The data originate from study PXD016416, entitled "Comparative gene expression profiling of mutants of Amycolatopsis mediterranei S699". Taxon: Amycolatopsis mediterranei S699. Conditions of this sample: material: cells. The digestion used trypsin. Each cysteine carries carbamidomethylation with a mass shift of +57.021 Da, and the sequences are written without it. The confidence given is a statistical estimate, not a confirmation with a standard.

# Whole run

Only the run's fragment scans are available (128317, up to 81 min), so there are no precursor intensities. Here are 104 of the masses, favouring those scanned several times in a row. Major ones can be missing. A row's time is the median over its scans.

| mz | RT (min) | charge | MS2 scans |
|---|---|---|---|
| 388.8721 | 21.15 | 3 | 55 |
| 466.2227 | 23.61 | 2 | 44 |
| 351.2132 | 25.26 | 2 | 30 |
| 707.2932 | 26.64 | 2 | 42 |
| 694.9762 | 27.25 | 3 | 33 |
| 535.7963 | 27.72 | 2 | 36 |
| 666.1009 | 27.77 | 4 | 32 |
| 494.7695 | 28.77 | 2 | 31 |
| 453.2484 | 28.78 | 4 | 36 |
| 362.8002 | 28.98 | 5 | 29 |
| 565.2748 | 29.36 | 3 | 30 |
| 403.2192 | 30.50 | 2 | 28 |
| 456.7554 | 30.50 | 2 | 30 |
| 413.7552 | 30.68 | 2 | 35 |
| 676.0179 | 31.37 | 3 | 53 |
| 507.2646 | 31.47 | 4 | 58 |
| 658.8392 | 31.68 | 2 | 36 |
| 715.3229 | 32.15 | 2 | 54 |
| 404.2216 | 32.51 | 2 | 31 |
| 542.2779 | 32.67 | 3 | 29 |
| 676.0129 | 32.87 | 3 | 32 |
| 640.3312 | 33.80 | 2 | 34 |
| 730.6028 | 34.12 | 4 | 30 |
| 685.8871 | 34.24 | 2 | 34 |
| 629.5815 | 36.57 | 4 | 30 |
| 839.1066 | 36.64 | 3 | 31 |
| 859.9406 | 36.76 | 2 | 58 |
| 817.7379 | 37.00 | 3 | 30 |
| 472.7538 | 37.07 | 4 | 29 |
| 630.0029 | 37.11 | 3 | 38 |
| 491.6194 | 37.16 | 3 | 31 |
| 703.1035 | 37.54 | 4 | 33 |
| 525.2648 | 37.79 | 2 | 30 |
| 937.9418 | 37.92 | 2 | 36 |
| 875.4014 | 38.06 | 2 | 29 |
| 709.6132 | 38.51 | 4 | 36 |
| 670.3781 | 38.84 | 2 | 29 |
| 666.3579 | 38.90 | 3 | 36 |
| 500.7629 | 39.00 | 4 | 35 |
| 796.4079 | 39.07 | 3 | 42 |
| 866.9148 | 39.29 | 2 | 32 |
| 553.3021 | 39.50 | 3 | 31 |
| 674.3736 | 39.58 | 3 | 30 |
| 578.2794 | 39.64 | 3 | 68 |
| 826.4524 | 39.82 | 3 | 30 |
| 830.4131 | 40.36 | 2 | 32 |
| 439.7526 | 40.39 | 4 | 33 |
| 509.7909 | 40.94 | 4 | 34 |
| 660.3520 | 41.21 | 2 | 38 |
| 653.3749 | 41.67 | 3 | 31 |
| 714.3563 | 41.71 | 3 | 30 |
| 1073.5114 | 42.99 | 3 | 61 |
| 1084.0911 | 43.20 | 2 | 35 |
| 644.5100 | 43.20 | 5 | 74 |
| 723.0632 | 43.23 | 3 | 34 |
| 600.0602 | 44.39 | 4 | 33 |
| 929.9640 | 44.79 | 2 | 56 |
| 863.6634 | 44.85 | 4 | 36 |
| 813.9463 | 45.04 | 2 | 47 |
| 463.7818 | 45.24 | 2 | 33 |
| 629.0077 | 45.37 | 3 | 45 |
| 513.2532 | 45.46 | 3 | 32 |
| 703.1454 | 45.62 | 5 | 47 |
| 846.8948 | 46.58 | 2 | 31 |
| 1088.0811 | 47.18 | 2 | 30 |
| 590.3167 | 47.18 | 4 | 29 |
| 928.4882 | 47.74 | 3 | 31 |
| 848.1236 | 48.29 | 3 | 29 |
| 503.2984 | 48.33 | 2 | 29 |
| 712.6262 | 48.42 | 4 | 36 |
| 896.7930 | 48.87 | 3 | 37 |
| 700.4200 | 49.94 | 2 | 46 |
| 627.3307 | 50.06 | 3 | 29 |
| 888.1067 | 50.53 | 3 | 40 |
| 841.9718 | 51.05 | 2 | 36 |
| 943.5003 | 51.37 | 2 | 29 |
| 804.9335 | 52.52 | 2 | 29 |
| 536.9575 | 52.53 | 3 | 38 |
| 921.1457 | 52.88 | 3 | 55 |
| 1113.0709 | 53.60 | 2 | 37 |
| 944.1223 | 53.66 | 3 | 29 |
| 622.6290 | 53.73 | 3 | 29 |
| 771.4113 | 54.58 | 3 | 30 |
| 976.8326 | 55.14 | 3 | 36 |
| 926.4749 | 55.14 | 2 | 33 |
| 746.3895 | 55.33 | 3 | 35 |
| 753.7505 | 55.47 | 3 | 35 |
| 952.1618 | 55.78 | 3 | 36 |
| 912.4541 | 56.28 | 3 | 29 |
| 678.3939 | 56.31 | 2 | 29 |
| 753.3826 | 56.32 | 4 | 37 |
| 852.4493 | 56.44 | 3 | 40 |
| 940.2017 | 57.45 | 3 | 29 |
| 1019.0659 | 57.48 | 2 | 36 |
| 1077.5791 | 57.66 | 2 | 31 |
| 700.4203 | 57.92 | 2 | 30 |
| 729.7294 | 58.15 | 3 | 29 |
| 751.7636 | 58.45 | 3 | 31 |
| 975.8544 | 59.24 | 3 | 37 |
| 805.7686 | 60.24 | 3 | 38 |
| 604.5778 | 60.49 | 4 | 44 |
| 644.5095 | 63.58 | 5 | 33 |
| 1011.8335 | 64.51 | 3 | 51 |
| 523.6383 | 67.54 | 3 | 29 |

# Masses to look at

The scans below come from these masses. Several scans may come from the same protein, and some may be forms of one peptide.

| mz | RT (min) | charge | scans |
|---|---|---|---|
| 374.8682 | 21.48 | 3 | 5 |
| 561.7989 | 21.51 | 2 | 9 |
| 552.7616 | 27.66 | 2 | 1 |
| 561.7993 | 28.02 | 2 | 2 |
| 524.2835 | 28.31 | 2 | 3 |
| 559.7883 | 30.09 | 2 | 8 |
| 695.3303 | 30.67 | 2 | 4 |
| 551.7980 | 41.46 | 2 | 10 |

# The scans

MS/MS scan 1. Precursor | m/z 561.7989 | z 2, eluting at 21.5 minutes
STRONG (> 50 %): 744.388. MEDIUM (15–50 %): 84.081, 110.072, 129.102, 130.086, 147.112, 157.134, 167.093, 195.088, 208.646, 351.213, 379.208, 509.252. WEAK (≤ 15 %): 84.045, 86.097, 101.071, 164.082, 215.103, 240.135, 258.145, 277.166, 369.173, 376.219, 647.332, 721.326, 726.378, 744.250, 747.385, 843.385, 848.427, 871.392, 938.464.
Peptide: ALGHPAAETQK - 0.99
Peak labels: 84.045 imm(E-H2O) | 84.081 imm(K-NH3) | 86.097 imm(L/I) | 101.071 imm(Q) | 110.072 imm(H) | 129.102 y1-H2O | 130.086 y1-NH3 | 147.112 y1 | 157.134 a2 | 167.093 int(GH-CO) | 195.088 int(GH) | 240.135 int(PAA) | 258.145 y2-NH3 | 351.213 a4 | 376.219 y3 | 379.208 b4 | 647.332 y6 | 726.378 y7-H2O | 744.388 y7 | 747.385 b8 | 848.427 b9 | 938.464 y9

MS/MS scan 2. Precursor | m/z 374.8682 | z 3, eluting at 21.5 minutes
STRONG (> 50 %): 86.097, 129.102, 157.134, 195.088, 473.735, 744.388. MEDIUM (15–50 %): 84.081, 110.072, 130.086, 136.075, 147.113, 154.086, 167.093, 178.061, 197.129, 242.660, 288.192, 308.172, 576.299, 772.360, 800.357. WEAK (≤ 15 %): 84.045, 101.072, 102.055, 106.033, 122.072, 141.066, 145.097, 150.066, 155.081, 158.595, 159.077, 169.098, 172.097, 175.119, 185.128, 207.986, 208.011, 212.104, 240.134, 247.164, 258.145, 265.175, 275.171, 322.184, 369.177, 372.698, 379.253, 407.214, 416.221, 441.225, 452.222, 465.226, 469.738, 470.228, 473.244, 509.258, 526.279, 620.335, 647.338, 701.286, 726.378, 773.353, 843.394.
The same neutral mass as scan 1, in a different charge state and at about the same time. Shared peaks include scan 1's y1, y6 and y7.
Peptide: ALGHPAAETQK - 0.99
Peak labels: 84.045 imm(E-H2O) | 84.081 imm(K-NH3) | 86.097 imm(L/I) | 101.072 imm(Q) | 102.055 imm(E) | 110.072 imm(H) | 129.102 y1-H2O | 130.086 y1-NH3 | 147.113 y1 | 157.134 a2 | 185.128 b2 | 240.134 int(PAA) | 258.145 y2-NH3 | 275.171 y2 | 308.172 int(LGH) | 369.177 int(PAAE) | 372.698 y7²⁺ | 441.225 y8²⁺ | 469.738 y9²⁺ | 526.279 y10²⁺ | 576.299 y5 | 647.338 y6 | 726.378 y7-H2O | 744.388 y7

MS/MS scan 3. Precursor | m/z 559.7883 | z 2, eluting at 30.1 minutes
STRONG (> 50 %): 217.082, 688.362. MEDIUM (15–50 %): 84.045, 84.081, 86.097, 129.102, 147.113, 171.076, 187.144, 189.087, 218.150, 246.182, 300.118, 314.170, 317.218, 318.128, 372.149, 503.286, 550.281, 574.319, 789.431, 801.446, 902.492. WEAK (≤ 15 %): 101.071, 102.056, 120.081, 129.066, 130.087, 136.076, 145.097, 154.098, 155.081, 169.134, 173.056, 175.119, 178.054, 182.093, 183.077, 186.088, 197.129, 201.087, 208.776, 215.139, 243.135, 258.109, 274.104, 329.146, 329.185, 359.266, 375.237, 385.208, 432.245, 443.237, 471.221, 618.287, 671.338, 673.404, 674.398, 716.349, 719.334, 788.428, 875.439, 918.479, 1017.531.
Peptide: TDTLNAADVAK - 0.99
Peak labels: 84.081 imm(K-NH3) | 86.097 imm(L/I) | 129.102 y1-H2O | 130.087 y1-NH3 | 147.113 y1 | 186.088 int(NA) | 187.144 int(TL-CO) | 189.087 a2 | 197.129 int(TL-H2O) | 215.139 int(TL) | 217.082 b2 | 218.150 y2 | 258.109 int(AAD) | 300.118 b3-H2O | 317.218 y3 | 318.128 b3 | 372.149 int(NAAD) | 432.245 y4 | 443.237 y9-NH3²⁺ | 503.286 y5 | 574.319 y6 | 671.338 y7-NH3 | 688.362 y7 | 801.446 y8 | 902.492 y9

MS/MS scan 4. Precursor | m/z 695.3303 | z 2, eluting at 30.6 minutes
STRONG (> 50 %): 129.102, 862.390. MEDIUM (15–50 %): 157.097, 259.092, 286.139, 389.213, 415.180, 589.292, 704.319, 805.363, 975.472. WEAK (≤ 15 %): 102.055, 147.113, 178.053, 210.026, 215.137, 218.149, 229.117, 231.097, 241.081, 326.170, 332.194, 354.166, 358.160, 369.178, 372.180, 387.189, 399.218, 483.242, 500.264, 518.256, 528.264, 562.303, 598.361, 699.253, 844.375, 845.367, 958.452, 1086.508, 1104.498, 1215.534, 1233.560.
Peptide: GVEELGTDAEGNAK - 0.99
Peak labels: 102.055 imm(E) | 129.102 a2 | 147.113 y1 | 157.097 b2 | 218.149 y2 | 229.117 int(VE) | 231.097 int(EE-CO) | 241.081 int(EE-H2O) | 259.092 int(EE) | 286.139 b3 | 332.194 y3 | 358.160 int(VEE) | 387.189 a4 | 389.213 y4 | 415.180 b4 | 518.256 y5 | 528.264 b5 | 589.292 y6 | 704.319 y7 | 805.363 y8 | 844.375 y9-H2O | 845.367 y9-NH3 | 862.390 y9 | 958.452 y10-NH3 | 975.472 y10 | 1086.508 y11-H2O | 1233.560 y12

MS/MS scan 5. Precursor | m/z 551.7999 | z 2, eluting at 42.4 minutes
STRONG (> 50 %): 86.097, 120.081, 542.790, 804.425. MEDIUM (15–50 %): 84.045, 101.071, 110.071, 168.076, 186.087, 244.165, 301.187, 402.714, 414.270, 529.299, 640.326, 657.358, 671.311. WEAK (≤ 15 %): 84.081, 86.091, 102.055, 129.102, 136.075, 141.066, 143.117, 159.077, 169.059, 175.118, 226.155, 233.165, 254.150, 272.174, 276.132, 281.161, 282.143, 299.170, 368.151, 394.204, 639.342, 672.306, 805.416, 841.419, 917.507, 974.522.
Peptide: QGLFQDLGPK - 0.99
Peak labels: 84.045 imm(Q-NH3) | 84.081 imm(K-NH3) | 86.097 imm(L/I) | 101.071 a1 | 120.081 imm(F) | 129.102 y1-H2O | 168.076 b2-H2O | 169.059 b2-NH3 | 186.087 b2 | 226.155 y2-H2O | 244.165 y2 | 276.132 int(FQ) | 281.161 b3-H2O | 282.143 b3-NH3 | 299.170 b3 | 301.187 y3 | 394.204 y7-NH3²⁺ | 402.714 y7²⁺ | 414.270 y4 | 529.299 y5 | 542.790 parent-H2O²⁺ | 639.342 y6-H2O | 640.326 y6-NH3 | 657.358 y6 | 671.311 b6-H2O | 672.306 b6-NH3 | 804.425 y7 | 841.419 b8-H2O | 917.507 y8 | 974.522 y9

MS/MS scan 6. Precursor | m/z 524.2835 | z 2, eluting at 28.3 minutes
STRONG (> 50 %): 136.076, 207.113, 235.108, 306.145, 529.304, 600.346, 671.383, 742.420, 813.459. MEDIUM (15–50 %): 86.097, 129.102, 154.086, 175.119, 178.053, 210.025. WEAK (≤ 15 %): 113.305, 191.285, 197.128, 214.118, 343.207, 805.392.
Peptide: AYAAAASVPAR - 0.99
Peak labels: 136.076 imm(Y) | 175.119 y1 | 197.128 int(VP) | 207.113 a2 | 214.118 int(AAA) | 235.108 b2 | 306.145 b3 | 343.207 y3 | 529.304 y5 | 600.346 y6 | 671.383 y7 | 742.420 y8 | 813.459 y9

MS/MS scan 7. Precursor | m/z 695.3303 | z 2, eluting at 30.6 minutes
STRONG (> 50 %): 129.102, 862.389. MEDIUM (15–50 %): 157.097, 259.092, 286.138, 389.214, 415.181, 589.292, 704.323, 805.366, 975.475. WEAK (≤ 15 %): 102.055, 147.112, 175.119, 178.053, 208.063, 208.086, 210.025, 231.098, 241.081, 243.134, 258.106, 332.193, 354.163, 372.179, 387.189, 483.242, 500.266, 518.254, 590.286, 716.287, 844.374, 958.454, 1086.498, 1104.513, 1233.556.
The same precursor as scan 4 and at about the same time. Recurring here: that scan's y4, y5, y6, y7, y8, y9, y10 and y12.
Peptide: GVEELGTDAEGNAK - 0.99
Peak labels: 102.055 imm(E) | 129.102 a2 | 147.112 y1 | 157.097 b2 | 231.098 int(EE-CO) | 241.081 int(EE-H2O) | 243.134 int(EL) | 258.106 int(AEG) | 259.092 int(EE) | 286.138 b3 | 332.193 y3 | 387.189 a4 | 389.214 y4 | 415.181 b4 | 518.254 y5 | 589.292 y6 | 704.323 y7 | 805.366 y8 | 844.374 y9-H2O | 862.389 y9 | 958.454 y10-NH3 | 975.475 y10 | 1086.498 y11-H2O | 1104.513 y11 | 1233.556 y12

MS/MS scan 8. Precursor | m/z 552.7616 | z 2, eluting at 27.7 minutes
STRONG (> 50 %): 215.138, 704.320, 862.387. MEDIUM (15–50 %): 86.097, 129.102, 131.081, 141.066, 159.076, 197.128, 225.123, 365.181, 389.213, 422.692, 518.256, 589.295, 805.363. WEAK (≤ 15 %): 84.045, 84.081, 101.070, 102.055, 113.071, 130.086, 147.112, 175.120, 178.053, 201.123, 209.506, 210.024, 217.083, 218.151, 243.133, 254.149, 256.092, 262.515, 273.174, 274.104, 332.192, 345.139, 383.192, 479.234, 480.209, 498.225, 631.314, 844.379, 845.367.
Compared with scan 4, the neutral mass is about 285.14 Da lighter. Recurring here: that scan's y2, y3, y4, y5, y6, y7, y8 and y9. Shifted by that mass: scan 4's b5 to 243.133 (b2 here).
Peptide: ELGTDAEGNAK - 0.99
Peak labels: 84.045 imm(E-H2O) | 84.081 imm(K-NH3) | 86.097 imm(L/I) | 102.055 a1 | 129.102 y1-H2O | 130.086 y1-NH3 | 131.081 int(GT-CO) | 141.066 int(GT-H2O) | 147.112 y1 | 159.076 int(GT) | 201.123 y2-NH3 | 215.138 a2 | 217.083 int(TD) | 218.151 y2 | 225.123 b2-H2O | 243.133 b2 | 256.092 int(GTD-H2O) | 274.104 int(GTD) | 332.192 y3 | 345.139 int(GTDA) | 383.192 b4-H2O | 389.213 y4 | 422.692 y9-H2O²⁺ | 479.234 y10-H2O²⁺ | 518.256 y5 | 589.295 y6 | 704.320 y7 | 805.363 y8 | 844.379 y9-H2O | 845.367 y9-NH3 | 862.387 y9

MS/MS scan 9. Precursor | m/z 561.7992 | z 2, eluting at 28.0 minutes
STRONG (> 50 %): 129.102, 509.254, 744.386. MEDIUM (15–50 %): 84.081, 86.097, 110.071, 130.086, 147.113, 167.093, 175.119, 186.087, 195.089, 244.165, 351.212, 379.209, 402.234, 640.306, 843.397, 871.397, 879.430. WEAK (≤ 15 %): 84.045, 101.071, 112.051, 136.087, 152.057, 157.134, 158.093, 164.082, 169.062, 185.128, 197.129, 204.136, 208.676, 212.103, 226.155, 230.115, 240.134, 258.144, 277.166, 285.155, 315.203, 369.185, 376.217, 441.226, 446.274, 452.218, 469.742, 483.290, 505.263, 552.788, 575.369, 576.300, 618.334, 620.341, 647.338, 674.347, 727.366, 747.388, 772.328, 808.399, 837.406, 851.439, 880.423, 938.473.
The same precursor as scan 1, but 6 min later. Recurring here: scan 1's b4, b8, y1, y3, y6, y7 and y9.
Peptide: ALGHPAAETQK - 0.99
Peak labels: 84.045 imm(E-H2O) | 84.081 imm(K-NH3) | 86.097 imm(L/I) | 101.071 imm(Q) | 110.071 imm(H) | 129.102 y1-H2O | 130.086 y1-NH3 | 147.113 y1 | 157.134 a2 | 185.128 b2 | 240.134 int(PAA) | 258.144 y2-NH3 | 351.212 a4 | 376.217 y3 | 379.209 b4 | 441.226 y8²⁺ | 469.742 y9²⁺ | 505.263 y4 | 552.788 parent-H2O²⁺ | 576.300 y5 | 618.334 b7 | 647.338 y6 | 727.366 y7-NH3 | 744.386 y7 | 747.388 b8 | 938.473 y9

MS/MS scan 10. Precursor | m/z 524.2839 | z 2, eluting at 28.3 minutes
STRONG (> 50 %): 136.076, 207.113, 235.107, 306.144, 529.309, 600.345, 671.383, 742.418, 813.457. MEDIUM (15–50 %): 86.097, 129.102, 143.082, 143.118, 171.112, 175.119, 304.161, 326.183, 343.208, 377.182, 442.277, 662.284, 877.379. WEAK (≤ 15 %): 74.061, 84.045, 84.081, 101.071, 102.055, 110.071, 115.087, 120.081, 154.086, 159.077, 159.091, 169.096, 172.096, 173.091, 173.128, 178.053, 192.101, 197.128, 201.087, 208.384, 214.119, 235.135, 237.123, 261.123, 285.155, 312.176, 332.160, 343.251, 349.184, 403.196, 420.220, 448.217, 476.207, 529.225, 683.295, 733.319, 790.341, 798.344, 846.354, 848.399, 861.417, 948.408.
Same precursor as scan 6 and at about the same time. The peaks in common include scan 6's b3, y1, y3, y5, y6, y7, y8 and y9.
Peptide: AYAAAASVPAR - 0.99
Peak labels: 115.087 int(AA-CO) | 136.076 imm(Y) | 143.082 int(AA) | 159.077 int(AS) | 169.096 int(PA) | 175.119 y1 | 197.128 int(VP) | 207.113 a2 | 214.119 int(AAA) | 235.107 b2 | 285.155 int(AAAA) | 306.144 b3 | 326.183 y3-NH3 | 343.208 y3 | 349.184 a4 | 377.182 b4 | 442.277 y4 | 448.217 b5 | 529.309 y5 | 600.345 y6 | 671.383 y7 | 742.418 y8 | 813.457 y9

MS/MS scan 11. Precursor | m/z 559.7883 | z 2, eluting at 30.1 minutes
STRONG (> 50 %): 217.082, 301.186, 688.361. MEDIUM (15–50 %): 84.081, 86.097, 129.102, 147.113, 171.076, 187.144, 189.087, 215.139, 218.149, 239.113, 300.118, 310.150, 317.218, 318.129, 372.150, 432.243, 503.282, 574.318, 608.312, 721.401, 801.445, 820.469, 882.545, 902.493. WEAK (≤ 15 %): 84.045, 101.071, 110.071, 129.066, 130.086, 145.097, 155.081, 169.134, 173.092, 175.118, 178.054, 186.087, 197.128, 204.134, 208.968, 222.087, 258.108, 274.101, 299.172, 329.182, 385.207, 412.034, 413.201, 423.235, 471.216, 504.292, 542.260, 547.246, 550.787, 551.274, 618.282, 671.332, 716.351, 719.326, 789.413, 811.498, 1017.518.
The same precursor as scan 3 and at about the same time. Recurring here: that scan's y2, y3, y4, y5, y6, y7, y8 and y9.
Peptide: TDTLNAADVAK - 0.99
Peak labels: 84.081 imm(K-NH3) | 86.097 imm(L/I) | 129.102 y1-H2O | 130.086 y1-NH3 | 147.113 y1 | 186.087 int(NA) | 187.144 int(TL-CO) | 189.087 a2 | 197.128 int(TL-H2O) | 215.139 int(TL) | 217.082 b2 | 218.149 y2 | 258.108 int(AAD) | 299.172 int(LNA) | 300.118 b3-H2O | 317.218 y3 | 318.129 b3 | 329.182 int(TLN) | 372.150 int(NAAD) | 413.201 b4-H2O | 432.243 y4 | 503.282 y5 | 550.787 parent-H2O²⁺ | 551.274 parent-NH3²⁺ | 574.318 y6 | 671.332 y7-NH3 | 688.361 y7 | 801.445 y8 | 902.493 y9 | 1017.518 y10

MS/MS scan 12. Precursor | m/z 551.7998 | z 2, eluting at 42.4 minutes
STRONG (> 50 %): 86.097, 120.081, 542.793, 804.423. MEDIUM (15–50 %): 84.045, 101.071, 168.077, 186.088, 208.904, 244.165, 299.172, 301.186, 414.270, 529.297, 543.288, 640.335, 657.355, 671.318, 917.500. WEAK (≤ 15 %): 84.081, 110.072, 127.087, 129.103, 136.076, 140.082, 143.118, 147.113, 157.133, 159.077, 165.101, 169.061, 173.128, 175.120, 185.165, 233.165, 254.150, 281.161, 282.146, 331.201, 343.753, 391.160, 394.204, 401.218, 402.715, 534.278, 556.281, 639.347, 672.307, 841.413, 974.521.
Same precursor as scan 5 and at about the same time. The peaks in common include that scan's y3, y4, y5, y6, y7, y7²⁺, y8 and y9.
Peptide: QGLFQDLGPK - 0.99
Peak labels: 84.045 imm(Q-NH3) | 84.081 imm(K-NH3) | 86.097 imm(L/I) | 101.071 a1 | 120.081 imm(F) | 129.103 y1-H2O | 147.113 y1 | 168.077 b2-H2O | 169.061 b2-NH3 | 186.088 b2 | 244.165 y2 | 281.161 b3-H2O | 282.146 b3-NH3 | 299.172 b3 | 301.186 y3 | 391.160 int(FQD) | 394.204 y7-NH3²⁺ | 402.715 y7²⁺ | 414.270 y4 | 529.297 y5 | 542.793 parent-H2O²⁺ | 543.288 parent-NH3²⁺ | 556.281 b5-H2O | 639.347 y6-H2O | 640.335 y6-NH3 | 657.355 y6 | 671.318 b6-H2O | 804.423 y7 | 841.413 b8-H2O | 917.500 y8 | 974.521 y9

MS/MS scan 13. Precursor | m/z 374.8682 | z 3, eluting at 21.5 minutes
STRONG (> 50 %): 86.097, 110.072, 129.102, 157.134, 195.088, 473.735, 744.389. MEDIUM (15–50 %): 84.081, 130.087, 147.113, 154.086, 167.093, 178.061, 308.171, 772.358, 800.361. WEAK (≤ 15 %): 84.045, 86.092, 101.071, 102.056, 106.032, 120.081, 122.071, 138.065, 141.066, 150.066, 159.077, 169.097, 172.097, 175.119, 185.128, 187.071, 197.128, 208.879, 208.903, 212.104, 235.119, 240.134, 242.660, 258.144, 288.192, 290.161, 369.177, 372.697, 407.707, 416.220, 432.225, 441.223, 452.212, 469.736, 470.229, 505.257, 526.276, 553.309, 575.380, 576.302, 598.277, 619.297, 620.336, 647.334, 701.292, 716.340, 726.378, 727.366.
Same precursor as scan 2 and at about the same time. Recurring here: scan 2's y1, y5, y6, y7, y7²⁺, y8²⁺, y9²⁺ and y10²⁺.
Peptide: ALGHPAAETQK - 0.99
Peak labels: 84.045 imm(E-H2O) | 84.081 imm(K-NH3) | 86.097 imm(L/I) | 101.071 imm(Q) | 102.056 imm(E) | 110.072 imm(H) | 129.102 y1-H2O | 130.087 y1-NH3 | 147.113 y1 | 157.134 a2 | 167.093 int(GH-CO) | 169.097 int(PA) | 185.128 b2 | 195.088 int(GH) | 235.119 int(HP) | 240.134 int(PAA) | 258.144 y2-NH3 | 308.171 int(LGH) | 369.177 int(PAAE) | 372.697 y7²⁺ | 432.225 y8-H2O²⁺ | 441.223 y8²⁺ | 469.736 y9²⁺ | 505.257 y4 | 526.276 y10²⁺ | 576.302 y5 | 598.277 int(PAAETQ) | 647.334 y6 | 726.378 y7-H2O | 727.366 y7-NH3 | 744.389 y7

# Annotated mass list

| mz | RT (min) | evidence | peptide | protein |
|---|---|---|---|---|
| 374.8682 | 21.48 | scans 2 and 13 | ALGHPAAETQK | secF |
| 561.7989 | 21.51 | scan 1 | ALGHPAAETQK | secF |
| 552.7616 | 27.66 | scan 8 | ELGTDAEGNAK | secF |
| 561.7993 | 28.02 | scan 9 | ALGHPAAETQK | secF |
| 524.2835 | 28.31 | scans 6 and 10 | AYAAAASVPAR | secF |
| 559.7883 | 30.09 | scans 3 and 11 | TDTLNAADVAK | secF |
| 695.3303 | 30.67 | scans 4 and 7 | GVEELGTDAEGNAK | secF |
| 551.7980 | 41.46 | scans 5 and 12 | QGLFQDLGPK | secF |

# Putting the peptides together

- Scans 1, 2, 3, 4, 5, 6, 7, 8, 9, 10, 11, 12 and 13: 6 peptides of Protein-export membrane protein SecF (secF, A0A9R0UAL1). These scans cover residues 2-15, 101-111, 124-134, 137-146 and 382-392 of its 404 residues.